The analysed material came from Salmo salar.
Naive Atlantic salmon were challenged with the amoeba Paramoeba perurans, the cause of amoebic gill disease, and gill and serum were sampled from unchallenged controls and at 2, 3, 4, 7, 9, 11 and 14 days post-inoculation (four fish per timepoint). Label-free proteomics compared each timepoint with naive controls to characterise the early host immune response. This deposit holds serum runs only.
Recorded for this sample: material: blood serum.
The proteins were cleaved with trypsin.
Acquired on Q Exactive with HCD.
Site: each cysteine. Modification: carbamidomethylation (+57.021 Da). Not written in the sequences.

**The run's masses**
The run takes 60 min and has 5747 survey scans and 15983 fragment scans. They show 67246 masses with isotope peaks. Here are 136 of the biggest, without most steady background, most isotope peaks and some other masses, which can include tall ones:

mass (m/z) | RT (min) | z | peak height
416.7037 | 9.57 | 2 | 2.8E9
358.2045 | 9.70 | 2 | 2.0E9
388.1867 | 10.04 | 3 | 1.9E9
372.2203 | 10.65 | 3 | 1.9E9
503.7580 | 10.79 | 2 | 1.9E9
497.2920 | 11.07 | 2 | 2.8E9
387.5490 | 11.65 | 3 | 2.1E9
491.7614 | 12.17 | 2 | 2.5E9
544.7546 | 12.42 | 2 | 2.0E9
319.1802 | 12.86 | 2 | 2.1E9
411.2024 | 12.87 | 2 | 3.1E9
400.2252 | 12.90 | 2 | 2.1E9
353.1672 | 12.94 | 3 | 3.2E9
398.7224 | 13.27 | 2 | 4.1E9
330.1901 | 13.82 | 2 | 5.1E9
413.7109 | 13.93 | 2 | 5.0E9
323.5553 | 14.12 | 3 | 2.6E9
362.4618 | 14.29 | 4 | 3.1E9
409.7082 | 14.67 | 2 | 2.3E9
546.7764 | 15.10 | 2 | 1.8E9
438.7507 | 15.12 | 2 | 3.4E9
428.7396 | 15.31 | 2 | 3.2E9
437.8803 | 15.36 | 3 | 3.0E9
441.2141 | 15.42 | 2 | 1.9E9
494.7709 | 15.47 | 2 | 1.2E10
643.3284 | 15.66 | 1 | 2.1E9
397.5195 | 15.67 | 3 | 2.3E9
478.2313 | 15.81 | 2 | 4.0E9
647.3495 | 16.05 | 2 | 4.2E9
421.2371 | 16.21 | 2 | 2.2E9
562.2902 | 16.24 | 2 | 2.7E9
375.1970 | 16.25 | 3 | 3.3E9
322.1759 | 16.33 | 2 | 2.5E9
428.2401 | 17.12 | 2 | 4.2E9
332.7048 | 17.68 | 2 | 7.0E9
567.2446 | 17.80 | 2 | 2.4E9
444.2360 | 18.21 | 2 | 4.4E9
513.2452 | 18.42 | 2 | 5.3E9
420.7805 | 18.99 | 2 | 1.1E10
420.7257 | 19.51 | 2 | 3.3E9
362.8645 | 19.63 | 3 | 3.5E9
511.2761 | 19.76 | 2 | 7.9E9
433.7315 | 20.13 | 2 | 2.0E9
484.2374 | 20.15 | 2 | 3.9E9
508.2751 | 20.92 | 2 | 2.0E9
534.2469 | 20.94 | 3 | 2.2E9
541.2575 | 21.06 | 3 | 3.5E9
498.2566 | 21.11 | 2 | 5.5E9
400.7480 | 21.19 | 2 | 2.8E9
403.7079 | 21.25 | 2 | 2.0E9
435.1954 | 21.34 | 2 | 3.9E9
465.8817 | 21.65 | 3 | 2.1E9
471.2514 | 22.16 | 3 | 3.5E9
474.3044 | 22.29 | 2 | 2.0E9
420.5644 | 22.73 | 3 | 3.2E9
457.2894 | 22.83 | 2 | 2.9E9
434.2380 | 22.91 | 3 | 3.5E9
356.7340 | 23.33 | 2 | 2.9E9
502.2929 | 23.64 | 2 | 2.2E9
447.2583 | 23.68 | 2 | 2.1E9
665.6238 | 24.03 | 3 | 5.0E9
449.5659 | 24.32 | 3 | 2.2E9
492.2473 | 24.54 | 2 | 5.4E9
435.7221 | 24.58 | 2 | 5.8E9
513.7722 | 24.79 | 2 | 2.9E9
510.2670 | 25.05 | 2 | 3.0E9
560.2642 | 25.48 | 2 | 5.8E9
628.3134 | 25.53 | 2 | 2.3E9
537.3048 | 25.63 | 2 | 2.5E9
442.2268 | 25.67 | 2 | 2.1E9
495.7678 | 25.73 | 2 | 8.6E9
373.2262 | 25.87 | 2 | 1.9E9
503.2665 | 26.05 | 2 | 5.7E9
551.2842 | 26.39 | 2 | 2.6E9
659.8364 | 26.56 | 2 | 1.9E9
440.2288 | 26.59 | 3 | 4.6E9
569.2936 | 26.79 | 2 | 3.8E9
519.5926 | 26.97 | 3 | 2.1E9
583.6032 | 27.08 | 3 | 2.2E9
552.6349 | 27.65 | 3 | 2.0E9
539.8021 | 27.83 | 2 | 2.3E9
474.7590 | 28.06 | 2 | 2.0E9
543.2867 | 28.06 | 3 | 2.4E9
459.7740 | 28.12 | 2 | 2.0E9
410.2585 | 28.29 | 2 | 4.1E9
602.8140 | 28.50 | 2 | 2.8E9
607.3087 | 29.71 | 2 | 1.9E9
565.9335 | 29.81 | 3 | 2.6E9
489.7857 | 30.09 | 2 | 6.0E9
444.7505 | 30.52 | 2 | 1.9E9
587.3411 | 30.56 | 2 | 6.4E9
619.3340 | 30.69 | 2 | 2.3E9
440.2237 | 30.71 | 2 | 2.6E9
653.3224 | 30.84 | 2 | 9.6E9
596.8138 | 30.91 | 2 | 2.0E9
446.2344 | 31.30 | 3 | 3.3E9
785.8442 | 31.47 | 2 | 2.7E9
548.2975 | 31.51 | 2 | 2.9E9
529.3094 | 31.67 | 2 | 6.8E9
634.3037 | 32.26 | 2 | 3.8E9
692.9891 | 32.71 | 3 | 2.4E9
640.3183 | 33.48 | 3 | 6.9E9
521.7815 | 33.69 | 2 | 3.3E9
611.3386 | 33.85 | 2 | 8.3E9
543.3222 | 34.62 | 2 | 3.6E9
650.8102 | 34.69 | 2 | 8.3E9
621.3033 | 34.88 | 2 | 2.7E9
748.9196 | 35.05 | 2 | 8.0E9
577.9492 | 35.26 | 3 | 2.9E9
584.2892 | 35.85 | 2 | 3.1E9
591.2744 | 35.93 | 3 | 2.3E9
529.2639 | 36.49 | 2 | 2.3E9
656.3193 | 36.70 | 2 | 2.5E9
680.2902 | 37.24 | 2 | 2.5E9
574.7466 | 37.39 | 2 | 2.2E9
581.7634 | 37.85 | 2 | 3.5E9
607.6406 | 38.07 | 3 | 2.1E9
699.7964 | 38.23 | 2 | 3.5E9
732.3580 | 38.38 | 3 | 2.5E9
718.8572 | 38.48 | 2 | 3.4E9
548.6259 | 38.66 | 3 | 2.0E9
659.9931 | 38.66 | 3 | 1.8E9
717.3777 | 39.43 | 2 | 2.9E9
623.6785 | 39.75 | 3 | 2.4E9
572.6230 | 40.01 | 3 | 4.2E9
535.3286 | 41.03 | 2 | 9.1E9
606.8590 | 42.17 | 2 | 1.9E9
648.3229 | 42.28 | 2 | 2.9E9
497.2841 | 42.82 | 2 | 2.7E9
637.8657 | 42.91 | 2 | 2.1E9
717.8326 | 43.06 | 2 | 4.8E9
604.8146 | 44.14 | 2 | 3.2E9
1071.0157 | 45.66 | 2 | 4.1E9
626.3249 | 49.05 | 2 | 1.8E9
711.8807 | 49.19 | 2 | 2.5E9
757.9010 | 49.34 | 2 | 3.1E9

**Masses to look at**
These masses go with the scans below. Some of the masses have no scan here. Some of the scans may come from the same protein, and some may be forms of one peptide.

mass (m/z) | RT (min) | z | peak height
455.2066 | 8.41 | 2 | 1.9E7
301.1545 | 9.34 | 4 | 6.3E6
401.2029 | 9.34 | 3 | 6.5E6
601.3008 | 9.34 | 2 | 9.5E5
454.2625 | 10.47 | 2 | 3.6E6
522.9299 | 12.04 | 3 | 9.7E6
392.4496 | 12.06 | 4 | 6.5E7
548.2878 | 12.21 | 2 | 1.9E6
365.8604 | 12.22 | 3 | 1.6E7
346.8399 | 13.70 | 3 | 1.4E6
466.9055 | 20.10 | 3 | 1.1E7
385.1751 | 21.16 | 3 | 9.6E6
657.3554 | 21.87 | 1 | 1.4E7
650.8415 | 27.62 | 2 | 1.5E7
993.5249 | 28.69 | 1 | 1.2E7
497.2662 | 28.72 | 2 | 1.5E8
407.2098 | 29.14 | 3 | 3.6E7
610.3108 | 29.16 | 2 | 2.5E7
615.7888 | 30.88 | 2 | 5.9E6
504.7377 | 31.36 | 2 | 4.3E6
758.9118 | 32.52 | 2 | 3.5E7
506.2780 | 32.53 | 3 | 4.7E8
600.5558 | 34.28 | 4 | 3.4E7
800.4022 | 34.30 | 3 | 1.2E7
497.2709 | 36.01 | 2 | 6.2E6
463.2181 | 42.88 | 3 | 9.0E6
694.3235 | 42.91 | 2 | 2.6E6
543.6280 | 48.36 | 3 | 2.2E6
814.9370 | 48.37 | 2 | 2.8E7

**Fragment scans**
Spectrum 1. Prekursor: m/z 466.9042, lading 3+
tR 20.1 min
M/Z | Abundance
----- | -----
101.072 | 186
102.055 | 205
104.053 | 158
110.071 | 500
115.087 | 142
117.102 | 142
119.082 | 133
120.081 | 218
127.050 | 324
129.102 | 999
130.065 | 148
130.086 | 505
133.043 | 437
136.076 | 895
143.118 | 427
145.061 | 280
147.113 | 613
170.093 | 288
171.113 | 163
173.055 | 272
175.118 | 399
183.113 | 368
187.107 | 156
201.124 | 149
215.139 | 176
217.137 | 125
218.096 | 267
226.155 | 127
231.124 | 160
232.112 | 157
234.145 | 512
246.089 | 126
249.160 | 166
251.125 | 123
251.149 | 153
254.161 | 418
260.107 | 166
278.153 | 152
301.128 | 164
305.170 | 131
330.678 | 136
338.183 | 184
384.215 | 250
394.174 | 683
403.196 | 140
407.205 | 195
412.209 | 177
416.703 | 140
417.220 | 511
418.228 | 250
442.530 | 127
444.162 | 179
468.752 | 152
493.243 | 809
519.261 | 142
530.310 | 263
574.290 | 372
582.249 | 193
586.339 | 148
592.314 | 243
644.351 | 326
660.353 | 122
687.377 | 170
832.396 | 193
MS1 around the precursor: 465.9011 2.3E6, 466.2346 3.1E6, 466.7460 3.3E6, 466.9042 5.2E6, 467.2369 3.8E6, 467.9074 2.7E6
ID: unknown

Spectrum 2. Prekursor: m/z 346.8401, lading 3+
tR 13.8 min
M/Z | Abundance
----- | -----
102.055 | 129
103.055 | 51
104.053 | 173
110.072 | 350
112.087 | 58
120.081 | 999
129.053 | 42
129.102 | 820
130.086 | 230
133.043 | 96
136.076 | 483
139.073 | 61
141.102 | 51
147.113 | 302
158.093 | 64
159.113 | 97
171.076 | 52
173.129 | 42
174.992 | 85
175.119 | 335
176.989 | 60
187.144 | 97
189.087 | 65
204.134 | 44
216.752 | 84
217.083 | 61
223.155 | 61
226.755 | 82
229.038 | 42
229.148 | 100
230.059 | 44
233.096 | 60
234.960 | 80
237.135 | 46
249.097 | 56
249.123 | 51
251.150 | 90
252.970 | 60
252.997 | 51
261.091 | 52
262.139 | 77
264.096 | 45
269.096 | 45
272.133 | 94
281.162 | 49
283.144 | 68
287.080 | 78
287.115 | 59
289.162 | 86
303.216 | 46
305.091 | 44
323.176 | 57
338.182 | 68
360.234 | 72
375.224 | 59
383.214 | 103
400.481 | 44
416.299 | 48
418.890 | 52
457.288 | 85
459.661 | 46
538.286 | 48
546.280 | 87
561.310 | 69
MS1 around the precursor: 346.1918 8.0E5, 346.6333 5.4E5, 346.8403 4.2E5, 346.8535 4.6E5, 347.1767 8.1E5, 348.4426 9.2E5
ID: none found

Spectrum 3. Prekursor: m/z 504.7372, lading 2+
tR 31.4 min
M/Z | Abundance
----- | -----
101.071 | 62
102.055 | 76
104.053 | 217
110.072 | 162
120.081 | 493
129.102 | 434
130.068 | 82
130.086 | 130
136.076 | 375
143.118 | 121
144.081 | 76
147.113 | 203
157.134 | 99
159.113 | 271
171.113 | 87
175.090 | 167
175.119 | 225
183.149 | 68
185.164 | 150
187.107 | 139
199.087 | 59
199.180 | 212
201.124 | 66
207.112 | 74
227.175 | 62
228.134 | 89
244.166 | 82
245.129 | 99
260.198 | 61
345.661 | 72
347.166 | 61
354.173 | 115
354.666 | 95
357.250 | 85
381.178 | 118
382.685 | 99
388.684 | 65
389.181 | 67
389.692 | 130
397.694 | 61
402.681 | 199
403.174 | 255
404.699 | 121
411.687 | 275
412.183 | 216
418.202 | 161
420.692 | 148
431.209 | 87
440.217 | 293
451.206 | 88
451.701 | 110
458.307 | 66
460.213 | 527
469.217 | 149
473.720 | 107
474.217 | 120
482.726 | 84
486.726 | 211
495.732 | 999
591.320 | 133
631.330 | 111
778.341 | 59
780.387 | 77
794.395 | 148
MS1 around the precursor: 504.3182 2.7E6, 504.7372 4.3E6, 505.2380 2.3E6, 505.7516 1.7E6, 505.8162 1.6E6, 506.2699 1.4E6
ID: not identified

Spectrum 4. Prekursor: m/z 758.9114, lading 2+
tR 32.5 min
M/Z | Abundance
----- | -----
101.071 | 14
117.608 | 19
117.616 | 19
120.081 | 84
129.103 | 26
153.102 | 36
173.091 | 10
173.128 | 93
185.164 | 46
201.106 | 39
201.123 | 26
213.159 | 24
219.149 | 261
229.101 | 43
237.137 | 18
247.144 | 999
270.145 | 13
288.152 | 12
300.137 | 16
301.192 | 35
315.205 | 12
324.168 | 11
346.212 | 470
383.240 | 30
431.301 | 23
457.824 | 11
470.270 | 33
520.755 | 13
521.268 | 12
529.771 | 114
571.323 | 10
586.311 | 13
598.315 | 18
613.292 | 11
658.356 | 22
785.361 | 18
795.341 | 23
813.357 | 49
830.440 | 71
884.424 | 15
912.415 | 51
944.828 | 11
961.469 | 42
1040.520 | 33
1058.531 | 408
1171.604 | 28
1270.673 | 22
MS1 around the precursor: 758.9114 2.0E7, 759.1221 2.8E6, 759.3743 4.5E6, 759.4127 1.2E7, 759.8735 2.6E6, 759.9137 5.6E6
ID: VFVIPMATSTSHVK, probability 0.99
Interpreted peaks:
m/z 120.08: imm. F
m/z 129.10: y1-18
m/z 173.09: internal-AT
m/z 185.16: internal-VI-28
m/z 201.11: internal-PM-28
m/z 213.16: internal-VI
m/z 219.15: a2
m/z 229.10: internal-PM
m/z 237.14: internal-HV
m/z 247.14: b2
m/z 300.14: internal-PMA
m/z 324.17: internal-SHV
m/z 346.21: b3
m/z 383.24: y3
m/z 470.27: y4
m/z 520.76: y10-18(2+)
m/z 529.77: y10(2+)
m/z 571.32: y5
m/z 586.31: y11(2+)
m/z 658.36: y6
m/z 830.44: y8
m/z 961.47: y9
m/z 1040.52: y10-18
m/z 1058.53: y10
m/z 1171.60: y11
m/z 1270.67: y12

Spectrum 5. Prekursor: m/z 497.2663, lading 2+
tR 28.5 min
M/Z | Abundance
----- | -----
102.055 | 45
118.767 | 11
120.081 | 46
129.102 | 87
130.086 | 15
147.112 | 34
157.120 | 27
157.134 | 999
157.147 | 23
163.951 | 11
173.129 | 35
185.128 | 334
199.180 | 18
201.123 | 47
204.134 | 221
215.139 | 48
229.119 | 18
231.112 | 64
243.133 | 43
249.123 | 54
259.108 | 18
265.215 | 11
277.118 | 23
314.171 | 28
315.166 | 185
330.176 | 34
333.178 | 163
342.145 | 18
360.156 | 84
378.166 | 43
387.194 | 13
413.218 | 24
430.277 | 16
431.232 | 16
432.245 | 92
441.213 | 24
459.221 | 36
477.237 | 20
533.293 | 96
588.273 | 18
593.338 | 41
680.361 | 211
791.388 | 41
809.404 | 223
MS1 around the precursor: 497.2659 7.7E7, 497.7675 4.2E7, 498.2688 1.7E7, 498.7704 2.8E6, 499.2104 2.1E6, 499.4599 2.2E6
ID: ALEFTVEGK, probability 0.99
Interpreted peaks:
m/z 102.06: imm. E
m/z 120.08: imm. F
m/z 129.10: y1-18
m/z 130.09: y1-17
m/z 147.11: y1
m/z 157.13: a2
m/z 173.13: internal-TV-28
m/z 185.13: b2
m/z 201.12: internal-TV
m/z 204.13: y2
m/z 215.14: internal-LE-28
m/z 229.12: internal-VE
m/z 231.11: internal-FT-18
m/z 243.13: internal-LE
m/z 249.12: internal-FT
m/z 259.11: internal-EF-18
m/z 277.12: internal-EF
m/z 314.17: b3
m/z 315.17: y3-18
m/z 333.18: y3
m/z 360.16: internal-EFT-18
m/z 378.17: internal-EFT
m/z 432.25: y4
m/z 477.24: internal-EFTV
m/z 533.29: y5
m/z 680.36: y6
m/z 791.39: y7-18
m/z 809.40: y7

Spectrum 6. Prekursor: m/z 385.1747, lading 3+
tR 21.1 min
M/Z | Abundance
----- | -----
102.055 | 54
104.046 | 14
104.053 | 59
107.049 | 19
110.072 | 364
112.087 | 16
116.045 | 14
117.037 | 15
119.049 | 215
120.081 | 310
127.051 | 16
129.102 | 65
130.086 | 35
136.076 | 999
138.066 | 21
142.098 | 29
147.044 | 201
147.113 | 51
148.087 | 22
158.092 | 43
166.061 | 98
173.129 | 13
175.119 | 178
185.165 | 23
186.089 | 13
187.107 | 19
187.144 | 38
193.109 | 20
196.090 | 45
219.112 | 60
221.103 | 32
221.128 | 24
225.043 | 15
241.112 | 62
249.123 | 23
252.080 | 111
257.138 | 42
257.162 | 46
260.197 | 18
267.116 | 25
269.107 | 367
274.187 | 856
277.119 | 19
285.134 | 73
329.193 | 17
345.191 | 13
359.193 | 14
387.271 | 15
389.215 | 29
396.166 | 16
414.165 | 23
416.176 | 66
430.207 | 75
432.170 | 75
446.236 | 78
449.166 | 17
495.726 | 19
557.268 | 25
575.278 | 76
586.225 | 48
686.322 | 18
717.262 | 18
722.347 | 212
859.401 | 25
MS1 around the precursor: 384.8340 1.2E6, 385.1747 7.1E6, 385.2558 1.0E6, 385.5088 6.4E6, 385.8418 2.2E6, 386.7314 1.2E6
ID: YMHFEGDVR, probability 0.99
Interpreted peaks:
m/z 102.06: imm. E
m/z 104.05: imm. M
m/z 110.07: imm. H
m/z 112.09: imm. R-17
m/z 120.08: imm. F
m/z 136.08: imm. Y
m/z 158.09: y1-17
m/z 175.12: y1
m/z 241.11: internal-MH-28
m/z 249.12: internal-FE-28
m/z 257.14: internal-HF-28
m/z 257.16: y2-17
m/z 267.12: a2
m/z 269.11: internal-MH
m/z 274.19: y2
m/z 277.12: internal-FE
m/z 285.13: internal-HF
m/z 389.22: y3
m/z 416.18: internal-MHF
m/z 430.21: y7(2+)
m/z 432.17: b3
m/z 446.24: y4
m/z 449.17: internal-FEGD
m/z 495.73: y8(2+)
m/z 557.27: y5-18
m/z 575.28: y5
m/z 722.35: y6
m/z 859.40: y7

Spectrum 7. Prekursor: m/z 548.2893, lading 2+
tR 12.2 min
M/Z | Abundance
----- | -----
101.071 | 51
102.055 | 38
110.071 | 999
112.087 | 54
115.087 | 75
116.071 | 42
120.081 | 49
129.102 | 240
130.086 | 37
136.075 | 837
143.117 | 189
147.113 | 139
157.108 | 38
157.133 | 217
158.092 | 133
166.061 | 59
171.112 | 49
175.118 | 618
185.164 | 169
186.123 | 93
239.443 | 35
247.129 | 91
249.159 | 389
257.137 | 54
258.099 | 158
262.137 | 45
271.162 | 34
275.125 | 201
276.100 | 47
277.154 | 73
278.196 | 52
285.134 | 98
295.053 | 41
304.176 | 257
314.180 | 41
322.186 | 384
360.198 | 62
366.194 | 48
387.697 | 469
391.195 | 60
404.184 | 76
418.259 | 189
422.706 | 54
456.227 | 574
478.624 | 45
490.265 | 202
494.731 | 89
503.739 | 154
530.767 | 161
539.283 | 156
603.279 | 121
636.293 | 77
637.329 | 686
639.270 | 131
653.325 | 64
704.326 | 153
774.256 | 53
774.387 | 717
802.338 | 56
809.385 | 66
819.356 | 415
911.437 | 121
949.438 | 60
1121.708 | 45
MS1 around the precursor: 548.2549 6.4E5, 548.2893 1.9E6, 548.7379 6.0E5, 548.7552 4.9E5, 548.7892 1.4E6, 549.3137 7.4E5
ID: AIHHFVTDR, probability 0.99
Interpreted peaks:
m/z 110.07: imm. H
m/z 112.09: imm. R-17
m/z 120.08: imm. F
m/z 157.11: y1-18
m/z 157.13: a2
m/z 158.09: y1-17
m/z 175.12: y1
m/z 247.13: internal-HH-28
m/z 257.14: internal-HF-28
m/z 275.13: internal-HH
m/z 285.13: internal-HF
m/z 304.18: b3-18
m/z 322.19: b3
m/z 387.70: y6(2+)
m/z 391.20: y3
m/z 456.23: y7(2+)
m/z 490.27: y4
m/z 539.28: precursor-18(2+)
m/z 637.33: y5
m/z 774.39: y6
Another precursor seems to contribute: LYDTNEQGR, 2+, precursor 548.25. Ions: b2 277.15, y3 360.20, y5 603.28, y6 704.33, y7 819.36

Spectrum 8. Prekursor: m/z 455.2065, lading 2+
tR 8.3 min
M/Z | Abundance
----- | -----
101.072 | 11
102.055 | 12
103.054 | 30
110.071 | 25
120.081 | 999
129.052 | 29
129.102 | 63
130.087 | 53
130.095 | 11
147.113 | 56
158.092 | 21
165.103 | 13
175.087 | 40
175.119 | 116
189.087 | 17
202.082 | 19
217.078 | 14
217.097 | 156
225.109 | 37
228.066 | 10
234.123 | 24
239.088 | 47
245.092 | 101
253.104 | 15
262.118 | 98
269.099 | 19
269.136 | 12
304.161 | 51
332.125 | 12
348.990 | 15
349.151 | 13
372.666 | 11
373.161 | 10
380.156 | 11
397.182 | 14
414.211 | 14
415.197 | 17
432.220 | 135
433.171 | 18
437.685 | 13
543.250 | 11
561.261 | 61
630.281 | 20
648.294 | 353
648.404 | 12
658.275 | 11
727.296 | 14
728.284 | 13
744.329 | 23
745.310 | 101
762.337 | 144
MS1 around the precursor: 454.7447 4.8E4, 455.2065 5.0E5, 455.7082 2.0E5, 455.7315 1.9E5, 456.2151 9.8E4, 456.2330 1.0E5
ID: FNSEQER, probability 0.99
Interpreted peaks:
m/z 101.07: imm. Q
m/z 102.06: imm. E
m/z 120.08: imm. F
m/z 158.09: y1-17
m/z 175.12: y1
m/z 202.08: internal-NS
m/z 234.12: a2
m/z 245.09: b2-17
m/z 262.12: b2
m/z 304.16: y2
m/z 332.13: b3-17
m/z 349.15: b3
m/z 372.67: y6-18(2+)
m/z 373.16: y6-17(2+)
m/z 414.21: y3-18
m/z 415.20: y3-17
m/z 432.22: y3
m/z 543.25: y4-18
m/z 561.26: y4
m/z 630.28: y5-18
m/z 648.29: y5
m/z 744.33: y6-18
m/z 745.31: y6-17
m/z 762.34: y6

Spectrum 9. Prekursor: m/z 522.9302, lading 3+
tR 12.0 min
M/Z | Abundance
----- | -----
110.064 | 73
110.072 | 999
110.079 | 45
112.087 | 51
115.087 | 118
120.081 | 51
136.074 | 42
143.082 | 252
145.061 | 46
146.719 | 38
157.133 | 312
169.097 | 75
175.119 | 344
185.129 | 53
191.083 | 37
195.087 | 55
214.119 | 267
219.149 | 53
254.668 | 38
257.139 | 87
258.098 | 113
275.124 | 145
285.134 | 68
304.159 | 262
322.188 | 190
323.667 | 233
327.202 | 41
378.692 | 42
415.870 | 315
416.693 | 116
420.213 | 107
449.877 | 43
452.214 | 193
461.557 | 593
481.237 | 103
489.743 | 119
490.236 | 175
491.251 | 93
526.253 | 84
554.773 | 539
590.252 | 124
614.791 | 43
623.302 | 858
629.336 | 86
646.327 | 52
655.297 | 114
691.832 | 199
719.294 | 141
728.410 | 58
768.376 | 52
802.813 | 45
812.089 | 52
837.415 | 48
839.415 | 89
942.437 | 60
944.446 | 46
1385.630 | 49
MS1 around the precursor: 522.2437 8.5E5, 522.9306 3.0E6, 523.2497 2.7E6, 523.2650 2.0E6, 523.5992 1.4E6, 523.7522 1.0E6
Relative to scan 7, this peptide measures about 471.20 Da heavier. The peaks in common include scan 7's b3 and y1. Moved by the same mass, divided by the ion's charge: that scan's y6(2+) to 623.30 (y10(2+) here), y7(2+) to 691.83 (y11(2+) here).
ID: AIHHFVTDRGEER, probability 0.99
Interpreted peaks:
m/z 110.07: imm. H
m/z 112.09: imm. R-17
m/z 120.08: imm. F
m/z 157.13: a2
m/z 175.12: y1
m/z 185.13: b2
m/z 257.14: internal-HF-28
m/z 275.12: internal-HH
m/z 285.13: internal-HF
m/z 304.16: y2
m/z 322.19: b3
m/z 323.67: y5(2+)
m/z 415.87: y10(3+)
m/z 461.56: y11(3+)
m/z 481.24: y8(2+)
m/z 554.77: y9(2+)
m/z 614.79: y10-17(2+)
m/z 623.30: y10(2+)
m/z 646.33: y5
m/z 691.83: y11(2+)
m/z 944.45: y8-17

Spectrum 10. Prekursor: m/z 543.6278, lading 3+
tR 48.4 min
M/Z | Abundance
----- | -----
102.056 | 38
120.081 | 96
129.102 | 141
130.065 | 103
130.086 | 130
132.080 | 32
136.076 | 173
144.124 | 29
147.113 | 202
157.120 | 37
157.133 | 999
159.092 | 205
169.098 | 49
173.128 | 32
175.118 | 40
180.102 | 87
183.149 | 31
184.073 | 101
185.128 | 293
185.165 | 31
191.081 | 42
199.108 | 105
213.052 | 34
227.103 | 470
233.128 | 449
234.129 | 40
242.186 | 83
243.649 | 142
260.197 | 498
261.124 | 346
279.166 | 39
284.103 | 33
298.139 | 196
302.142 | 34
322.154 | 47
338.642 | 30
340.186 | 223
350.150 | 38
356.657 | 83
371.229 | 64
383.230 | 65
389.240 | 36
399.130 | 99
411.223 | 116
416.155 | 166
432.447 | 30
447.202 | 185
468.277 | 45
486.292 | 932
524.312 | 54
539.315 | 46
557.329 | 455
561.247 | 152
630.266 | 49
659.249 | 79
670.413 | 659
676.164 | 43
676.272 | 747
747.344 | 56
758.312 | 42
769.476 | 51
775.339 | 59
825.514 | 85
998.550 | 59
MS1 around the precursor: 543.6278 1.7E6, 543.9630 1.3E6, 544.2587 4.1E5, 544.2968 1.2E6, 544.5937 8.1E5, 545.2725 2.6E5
ID: ALPYWNDVIAPEIK, probability 0.99
Interpreted peaks:
m/z 102.06: imm. E
m/z 129.10: y1-18
m/z 130.09: y1-17
m/z 136.08: imm. Y
m/z 147.11: y1
m/z 157.13: a2
m/z 159.09: imm. W
m/z 169.10: internal-AP
m/z 185.13: b2
m/z 199.11: internal-PE-28
m/z 227.10: internal-PE
m/z 233.13: internal-PY-28
m/z 234.13: internal-PY-28+i
m/z 242.19: y2-18
m/z 243.65: y4(2+)
m/z 260.20: y2
m/z 261.12: internal-PY
m/z 279.17: y5(2+)
m/z 298.14: internal-APE
m/z 322.15: internal-YW-28
m/z 340.19: internal-PEI
m/z 350.15: internal-YW
m/z 371.23: y3-18
m/z 389.24: y3
m/z 411.22: internal-IAPE
m/z 416.16: internal-WND
m/z 447.20: internal-PYW
m/z 468.28: y4-18
m/z 486.29: y4
m/z 539.32: y5-18
m/z 557.33: y5
m/z 561.25: internal-PYWN
m/z 670.41: y6
m/z 676.27: internal-PYWND
m/z 769.48: y7
m/z 775.34: internal-PYWNDV
m/z 998.55: y9

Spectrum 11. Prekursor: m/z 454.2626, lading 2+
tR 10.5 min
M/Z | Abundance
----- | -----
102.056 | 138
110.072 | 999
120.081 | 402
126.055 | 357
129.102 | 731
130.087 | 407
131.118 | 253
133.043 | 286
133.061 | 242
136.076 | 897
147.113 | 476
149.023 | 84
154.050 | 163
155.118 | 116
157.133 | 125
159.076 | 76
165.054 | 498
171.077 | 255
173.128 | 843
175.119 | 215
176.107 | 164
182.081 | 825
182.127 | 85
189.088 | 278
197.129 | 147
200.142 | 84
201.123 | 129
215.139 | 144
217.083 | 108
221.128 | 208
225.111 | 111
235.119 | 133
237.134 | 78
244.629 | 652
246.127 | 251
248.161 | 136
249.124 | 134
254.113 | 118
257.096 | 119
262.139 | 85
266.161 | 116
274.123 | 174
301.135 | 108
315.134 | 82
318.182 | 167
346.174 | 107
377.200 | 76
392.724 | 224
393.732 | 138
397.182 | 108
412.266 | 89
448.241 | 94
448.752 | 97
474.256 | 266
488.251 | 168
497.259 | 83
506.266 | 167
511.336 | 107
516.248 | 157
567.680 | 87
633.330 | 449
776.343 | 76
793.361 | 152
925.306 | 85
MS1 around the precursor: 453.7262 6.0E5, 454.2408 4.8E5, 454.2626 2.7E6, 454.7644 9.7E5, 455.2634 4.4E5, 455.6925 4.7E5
ID: none found

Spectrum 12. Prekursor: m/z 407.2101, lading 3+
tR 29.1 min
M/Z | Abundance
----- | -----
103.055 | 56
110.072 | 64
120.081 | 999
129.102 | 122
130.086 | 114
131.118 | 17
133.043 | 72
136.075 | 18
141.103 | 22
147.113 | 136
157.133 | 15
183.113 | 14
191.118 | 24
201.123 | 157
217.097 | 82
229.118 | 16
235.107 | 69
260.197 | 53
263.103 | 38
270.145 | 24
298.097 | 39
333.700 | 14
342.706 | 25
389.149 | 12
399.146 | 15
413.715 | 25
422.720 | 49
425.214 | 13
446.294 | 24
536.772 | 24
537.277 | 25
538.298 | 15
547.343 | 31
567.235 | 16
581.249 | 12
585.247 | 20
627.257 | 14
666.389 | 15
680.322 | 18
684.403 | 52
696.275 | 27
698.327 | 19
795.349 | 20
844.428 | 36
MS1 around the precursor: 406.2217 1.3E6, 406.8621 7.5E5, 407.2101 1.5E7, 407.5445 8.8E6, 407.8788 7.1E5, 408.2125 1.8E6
ID: FDICHTSVLK, probability 0.99
Interpreted peaks:
m/z 110.07: imm. H
m/z 120.08: imm. F
m/z 129.10: y1-18
m/z 130.09: y1-17
m/z 133.04: imm. C(cam)
m/z 147.11: y1
m/z 201.12: internal-DI-28
m/z 229.12: internal-DI
m/z 235.11: a2
m/z 260.20: y2
m/z 263.10: b2
m/z 298.10: internal-CH
m/z 333.70: y6-18(2+)
m/z 342.71: y6(2+)
m/z 389.15: internal-DIC
m/z 399.15: internal-CHT
m/z 413.72: y7-18(2+)
m/z 422.72: y7(2+)
m/z 425.21: internal-HTSV
m/z 446.29: y4
m/z 536.77: y9(2+)
m/z 537.28: y9(2+)+i
m/z 547.34: y5
m/z 666.39: y6-18
m/z 684.40: y6
m/z 844.43: y7

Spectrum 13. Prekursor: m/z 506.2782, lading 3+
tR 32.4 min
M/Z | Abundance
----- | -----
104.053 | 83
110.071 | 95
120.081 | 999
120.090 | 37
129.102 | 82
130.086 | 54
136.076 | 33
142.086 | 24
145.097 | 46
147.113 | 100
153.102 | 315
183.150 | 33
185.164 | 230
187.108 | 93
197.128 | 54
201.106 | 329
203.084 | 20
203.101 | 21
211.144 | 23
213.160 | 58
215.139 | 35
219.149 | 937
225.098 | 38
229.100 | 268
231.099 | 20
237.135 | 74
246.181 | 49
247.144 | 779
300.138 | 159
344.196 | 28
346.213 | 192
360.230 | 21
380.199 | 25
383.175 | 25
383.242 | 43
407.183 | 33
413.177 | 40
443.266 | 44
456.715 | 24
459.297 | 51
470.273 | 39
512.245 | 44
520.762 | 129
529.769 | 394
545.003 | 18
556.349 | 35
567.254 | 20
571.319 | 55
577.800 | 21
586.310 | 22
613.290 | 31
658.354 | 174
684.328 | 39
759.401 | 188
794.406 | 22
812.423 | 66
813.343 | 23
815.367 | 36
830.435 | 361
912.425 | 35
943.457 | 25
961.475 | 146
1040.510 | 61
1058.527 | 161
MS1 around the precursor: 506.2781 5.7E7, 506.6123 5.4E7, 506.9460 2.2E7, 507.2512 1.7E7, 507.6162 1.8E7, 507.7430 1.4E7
Same neutral mass as scan 4, at another charge and at about the same time. The peaks in common include scan 4's y4, y5, y6, y8, y9, y10, y10(2+) and y11(2+).
ID: VFVIPMATSTSHVK, probability 0.99
Interpreted peaks:
m/z 104.05: imm. M
m/z 110.07: imm. H
m/z 120.08: imm. F
m/z 129.10: y1-18
m/z 130.09: y1-17
m/z 147.11: y1
m/z 183.15: internal-IP-28
m/z 185.16: internal-VI-28
m/z 201.11: internal-PM-28
m/z 203.08: internal-MA
m/z 211.14: internal-IP
m/z 213.16: internal-VI
m/z 219.15: a2
m/z 225.10: internal-SH
m/z 229.10: internal-PM
m/z 237.14: internal-HV
m/z 246.18: y2
m/z 247.14: b2
m/z 300.14: internal-PMA
m/z 346.21: b3
m/z 360.23: internal-FVI
m/z 380.20: y7(2+)
m/z 383.24: y3
m/z 413.18: internal-STSH
m/z 459.30: b4
m/z 470.27: y4
m/z 520.76: y10-18(2+)
m/z 529.77: y10(2+)
m/z 556.35: b5
m/z 571.32: y5
m/z 577.80: y11-17(2+)
m/z 586.31: y11(2+)
m/z 658.35: y6
m/z 759.40: y7
m/z 812.42: y8-18
m/z 830.44: y8
m/z 943.46: y9-18
m/z 961.48: y9
m/z 1040.51: y10-18
m/z 1058.53: y10

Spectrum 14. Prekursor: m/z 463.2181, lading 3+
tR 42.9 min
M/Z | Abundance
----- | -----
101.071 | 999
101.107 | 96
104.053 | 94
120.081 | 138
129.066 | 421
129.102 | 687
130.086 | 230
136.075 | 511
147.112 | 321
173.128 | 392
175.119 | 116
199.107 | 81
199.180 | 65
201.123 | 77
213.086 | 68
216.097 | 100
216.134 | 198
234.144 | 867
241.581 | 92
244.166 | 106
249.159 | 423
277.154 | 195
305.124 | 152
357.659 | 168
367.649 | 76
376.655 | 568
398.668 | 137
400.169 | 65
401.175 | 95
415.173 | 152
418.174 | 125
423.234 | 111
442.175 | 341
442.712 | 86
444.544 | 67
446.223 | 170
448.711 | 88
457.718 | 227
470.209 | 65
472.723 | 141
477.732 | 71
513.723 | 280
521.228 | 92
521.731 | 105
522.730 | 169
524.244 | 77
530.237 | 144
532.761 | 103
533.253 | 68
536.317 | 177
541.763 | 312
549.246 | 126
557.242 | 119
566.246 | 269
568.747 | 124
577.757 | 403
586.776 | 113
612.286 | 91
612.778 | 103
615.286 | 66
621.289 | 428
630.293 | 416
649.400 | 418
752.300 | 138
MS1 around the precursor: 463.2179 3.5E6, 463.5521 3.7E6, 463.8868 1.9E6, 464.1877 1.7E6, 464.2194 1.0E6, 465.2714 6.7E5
ID: GASLDFISLPDSK + a calcium ion in place of two protons (+37.947 Da) (site open), probability 0.90
Interpreted peaks:
m/z 101.07: a2
m/z 101.11: imm. K
m/z 120.08: imm. F
m/z 129.07: b2
m/z 129.10: y1-18
m/z 130.09: y1-17
m/z 147.11: y1
m/z 216.10: b3
m/z 216.13: y2-18
m/z 234.14: y2
m/z 446.22: y4
m/z 521.23: y9-18(2+)
m/z 521.73: y9-18(2+)+i
m/z 530.24: y9(2+)
m/z 586.78: y10(2+)
m/z 621.29: y11-18(2+)
m/z 630.29: y11(2+)

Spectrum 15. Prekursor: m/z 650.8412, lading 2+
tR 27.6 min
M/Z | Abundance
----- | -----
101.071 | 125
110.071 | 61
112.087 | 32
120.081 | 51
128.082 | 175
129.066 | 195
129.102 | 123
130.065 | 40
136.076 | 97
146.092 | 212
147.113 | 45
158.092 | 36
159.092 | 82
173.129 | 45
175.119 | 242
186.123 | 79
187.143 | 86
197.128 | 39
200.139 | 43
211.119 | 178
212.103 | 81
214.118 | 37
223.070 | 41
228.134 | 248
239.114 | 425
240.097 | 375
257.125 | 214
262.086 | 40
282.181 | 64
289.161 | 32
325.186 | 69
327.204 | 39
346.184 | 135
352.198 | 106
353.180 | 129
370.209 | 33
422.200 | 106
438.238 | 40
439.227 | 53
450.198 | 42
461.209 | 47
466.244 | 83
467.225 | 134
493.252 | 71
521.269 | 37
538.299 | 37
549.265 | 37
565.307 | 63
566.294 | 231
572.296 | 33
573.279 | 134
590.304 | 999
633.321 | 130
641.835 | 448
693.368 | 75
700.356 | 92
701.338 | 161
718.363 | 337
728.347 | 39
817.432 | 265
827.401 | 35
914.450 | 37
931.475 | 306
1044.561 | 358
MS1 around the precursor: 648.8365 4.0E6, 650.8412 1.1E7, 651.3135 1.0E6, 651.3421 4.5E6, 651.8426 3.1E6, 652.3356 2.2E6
ID: QQLNVQPFGNR, probability 0.99
Interpreted peaks:
m/z 101.07: a1
m/z 112.09: imm. R-17
m/z 120.08: imm. F
m/z 158.09: y1-17
m/z 175.12: y1
m/z 186.12: internal-NV-28
m/z 200.14: internal-LN-28
m/z 214.12: internal-NV
m/z 228.13: internal-LN
m/z 239.11: b2-18
m/z 240.10: b2-17
m/z 257.13: b2
m/z 289.16: y2
m/z 325.19: internal-VQP
m/z 327.20: internal-LNV
m/z 346.18: y3
m/z 352.20: b3-18
m/z 353.18: b3-17
m/z 370.21: b3
m/z 439.23: internal-NVQP
m/z 466.24: y8(2+)
m/z 467.23: b4-17
m/z 493.25: y4
m/z 565.31: b5-18
m/z 566.29: b5-17
m/z 573.28: y5-17
m/z 590.30: y5
m/z 641.84: precursor-18(2+)
m/z 693.37: b6-18
m/z 701.34: y6-17
m/z 718.36: y6
m/z 817.43: y7
m/z 914.45: y8-17
m/z 931.48: y8
m/z 1044.56: y9

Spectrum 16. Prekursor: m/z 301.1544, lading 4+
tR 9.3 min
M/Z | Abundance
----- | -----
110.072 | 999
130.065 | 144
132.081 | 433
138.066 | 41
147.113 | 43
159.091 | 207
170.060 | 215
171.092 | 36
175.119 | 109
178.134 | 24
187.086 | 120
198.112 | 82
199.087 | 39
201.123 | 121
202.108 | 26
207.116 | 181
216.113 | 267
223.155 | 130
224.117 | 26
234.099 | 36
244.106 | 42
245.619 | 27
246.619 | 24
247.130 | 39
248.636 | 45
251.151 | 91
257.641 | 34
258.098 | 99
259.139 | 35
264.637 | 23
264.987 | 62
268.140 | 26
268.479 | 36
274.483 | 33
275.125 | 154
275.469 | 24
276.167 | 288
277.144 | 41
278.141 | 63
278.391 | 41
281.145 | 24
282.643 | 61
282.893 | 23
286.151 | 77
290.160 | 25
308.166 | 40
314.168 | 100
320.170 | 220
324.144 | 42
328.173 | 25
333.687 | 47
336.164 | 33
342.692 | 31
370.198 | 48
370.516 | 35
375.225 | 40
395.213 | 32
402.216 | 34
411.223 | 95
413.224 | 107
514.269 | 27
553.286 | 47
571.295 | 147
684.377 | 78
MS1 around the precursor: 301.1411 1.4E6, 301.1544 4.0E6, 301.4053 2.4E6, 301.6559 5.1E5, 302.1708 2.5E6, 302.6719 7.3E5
ID: GWHHLGTHTR, probability 0.99
Interpreted peaks:
m/z 110.07: imm. H
m/z 159.09: imm. W
m/z 175.12: y1
m/z 198.11: y3-18(2+)
m/z 207.12: y3(2+)
m/z 216.11: a2
m/z 223.16: internal-HL-28
m/z 244.11: b2
m/z 247.13: internal-HH-28
m/z 248.64: y4-18(2+)
m/z 251.15: internal-HL
m/z 257.64: y4(2+)
m/z 259.14: y2-17
m/z 274.48: y7(3+)
m/z 275.13: internal-HH
m/z 276.17: y2
m/z 277.14: y5-18(2+)
m/z 286.15: y5(2+)
m/z 320.17: y8(3+)
m/z 324.14: internal-WH
m/z 333.69: y6-18(2+)
m/z 342.69: y6(2+)
m/z 395.21: y3-18
m/z 402.22: y7-18(2+)
m/z 411.22: y7(2+)
m/z 413.22: y3
m/z 514.27: y4
m/z 553.29: y5-18
m/z 571.30: y5
m/z 684.38: y6

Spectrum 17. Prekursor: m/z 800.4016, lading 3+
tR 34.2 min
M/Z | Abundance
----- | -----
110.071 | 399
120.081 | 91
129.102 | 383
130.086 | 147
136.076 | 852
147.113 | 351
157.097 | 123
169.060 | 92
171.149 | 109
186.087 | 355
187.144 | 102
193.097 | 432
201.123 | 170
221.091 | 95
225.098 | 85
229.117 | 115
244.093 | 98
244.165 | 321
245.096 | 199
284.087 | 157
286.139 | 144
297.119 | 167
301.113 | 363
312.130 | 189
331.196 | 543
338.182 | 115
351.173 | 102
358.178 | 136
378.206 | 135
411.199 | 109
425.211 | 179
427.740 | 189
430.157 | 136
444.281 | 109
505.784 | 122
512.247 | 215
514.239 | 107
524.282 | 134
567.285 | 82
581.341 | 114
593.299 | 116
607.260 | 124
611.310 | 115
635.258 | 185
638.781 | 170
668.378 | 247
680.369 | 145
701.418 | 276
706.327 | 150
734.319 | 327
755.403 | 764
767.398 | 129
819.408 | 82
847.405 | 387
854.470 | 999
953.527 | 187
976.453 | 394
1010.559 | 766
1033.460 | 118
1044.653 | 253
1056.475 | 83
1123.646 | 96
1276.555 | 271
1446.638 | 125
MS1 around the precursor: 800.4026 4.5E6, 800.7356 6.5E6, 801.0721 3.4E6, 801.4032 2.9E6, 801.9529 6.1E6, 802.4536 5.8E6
ID: GYYNHVLEGQDLGVVSSHISPK, probability 0.99
Interpreted peaks:
m/z 110.07: imm. H
m/z 129.10: y1-18
m/z 130.09: y1-17
m/z 136.08: imm. Y
m/z 147.11: y1
m/z 157.10: y3-18(2+)
m/z 186.09: internal-GQ
m/z 193.10: a2
m/z 201.12: internal-IS
m/z 221.09: b2
m/z 225.10: internal-SH
m/z 229.12: internal-DL
m/z 244.09: internal-QD
m/z 244.17: y2
m/z 286.14: internal-DLG
m/z 301.11: internal-GQD
m/z 312.13: internal-SSH
m/z 331.20: y3
m/z 338.18: internal-SHI
m/z 378.21: y7(2+)
m/z 411.20: internal-VSSH
m/z 425.21: internal-SSHI
m/z 427.74: y8(2+)
m/z 430.16: internal-EGQD
m/z 444.28: y4
m/z 505.78: y10(2+)
m/z 514.24: internal-YNHV
m/z 581.34: y5
m/z 607.26: a5
m/z 635.26: b5
m/z 638.78: b11(2+)
m/z 668.38: y6
m/z 706.33: a6
m/z 734.32: b6
m/z 755.40: y7
m/z 819.41: a7
m/z 847.41: b7
m/z 854.47: y8
m/z 953.53: y9
m/z 976.45: b8
m/z 1010.56: y10
m/z 1033.46: b9
m/z 1123.65: y11
m/z 1276.56: b11
m/z 1446.64: b13

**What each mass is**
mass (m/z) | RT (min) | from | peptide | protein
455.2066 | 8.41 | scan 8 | FNSEQER | Pentraxin family member (P79905)
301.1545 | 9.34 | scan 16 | GWHHLGTHTR | N-acetylmuramoyl-L-alanine amidase (A0A1S3L7S4)
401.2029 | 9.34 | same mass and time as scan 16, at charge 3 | GWHHLGTHTR | N-acetylmuramoyl-L-alanine amidase (A0A1S3L7S4)
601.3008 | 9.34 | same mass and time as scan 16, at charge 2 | GWHHLGTHTR | N-acetylmuramoyl-L-alanine amidase (A0A1S3L7S4)
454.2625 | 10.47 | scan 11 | not assigned | -
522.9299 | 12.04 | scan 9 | AIHHFVTDRGEER | N-acetylmuramoyl-L-alanine amidase (A0A1S3L7S4)
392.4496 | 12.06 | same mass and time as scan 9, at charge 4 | AIHHFVTDRGEER | N-acetylmuramoyl-L-alanine amidase (A0A1S3L7S4)
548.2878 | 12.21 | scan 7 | AIHHFVTDR | N-acetylmuramoyl-L-alanine amidase (A0A1S3L7S4)
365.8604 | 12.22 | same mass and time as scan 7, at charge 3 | AIHHFVTDR | N-acetylmuramoyl-L-alanine amidase (A0A1S3L7S4)
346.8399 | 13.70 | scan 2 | not assigned | -
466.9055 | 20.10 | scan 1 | not assigned | -
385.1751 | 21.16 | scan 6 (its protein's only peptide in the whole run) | YMHFEGDVR | LEG (rests on one peptide)
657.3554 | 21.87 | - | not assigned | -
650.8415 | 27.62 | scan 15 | QQLNVQPFGNR | spp2
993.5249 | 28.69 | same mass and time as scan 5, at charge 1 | ALEFTVEGK | Pentraxin family member (P79905)
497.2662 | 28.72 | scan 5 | ALEFTVEGK | Pentraxin family member (P79905)
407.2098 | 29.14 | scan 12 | FDICHTSVLK | Phosphoglycerate mutase (B5DGT9)
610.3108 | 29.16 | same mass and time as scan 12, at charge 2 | FDICHTSVLK | Phosphoglycerate mutase (B5DGT9)
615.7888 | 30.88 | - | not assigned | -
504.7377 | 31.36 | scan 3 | not assigned | -
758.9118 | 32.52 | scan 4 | VFVIPMATSTSHVK | Pentraxin family member (P79905)
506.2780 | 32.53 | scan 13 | VFVIPMATSTSHVK | Pentraxin family member (P79905)
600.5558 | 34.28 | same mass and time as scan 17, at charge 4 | GYYNHVLEGQDLGVVSSHISPK | N-acetylmuramoyl-L-alanine amidase (A0A1S3L7S4)
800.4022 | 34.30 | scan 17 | GYYNHVLEGQDLGVVSSHISPK | N-acetylmuramoyl-L-alanine amidase (A0A1S3L7S4)
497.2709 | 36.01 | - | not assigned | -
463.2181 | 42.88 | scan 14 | GASLDFISLPDSK and a calcium ion in place of two protons (+37.947 Da), position not fixed by the fragments | Pentraxin family member (P79905)
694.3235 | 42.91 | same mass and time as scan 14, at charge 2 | GASLDFISLPDSK, carrying a calcium ion in place of two protons (+37.947 Da) at an undetermined site | Pentraxin family member (P79905)
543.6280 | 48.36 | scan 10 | ALPYWNDVIAPEIK | Phosphoglycerate mutase (B5DGT9)
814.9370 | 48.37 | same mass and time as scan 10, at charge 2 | ALPYWNDVIAPEIK | Phosphoglycerate mutase (B5DGT9)

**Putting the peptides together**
- Scans 4, 5, 8, 13 and 14: 4 peptides of Pentraxin family member (LOC100136583, P79905). These scans cover residues 32-45, 63-69, 101-113 and 213-221 of its 236 residues.
- Scans 7, 9, 16 and 17: 4 peptides of N-acetylmuramoyl-L-alanine amidase (LOC106564993, A0A1S3L7S4). These scans cover residues 94-106, 227-248 and 389-398 of its 482 residues.
- Scans 10 and 12: 2 peptides of Phosphoglycerate mutase (LOC100194644, B5DGT9). These scans cover residues 53-62 and 164-177 of its 255 residues.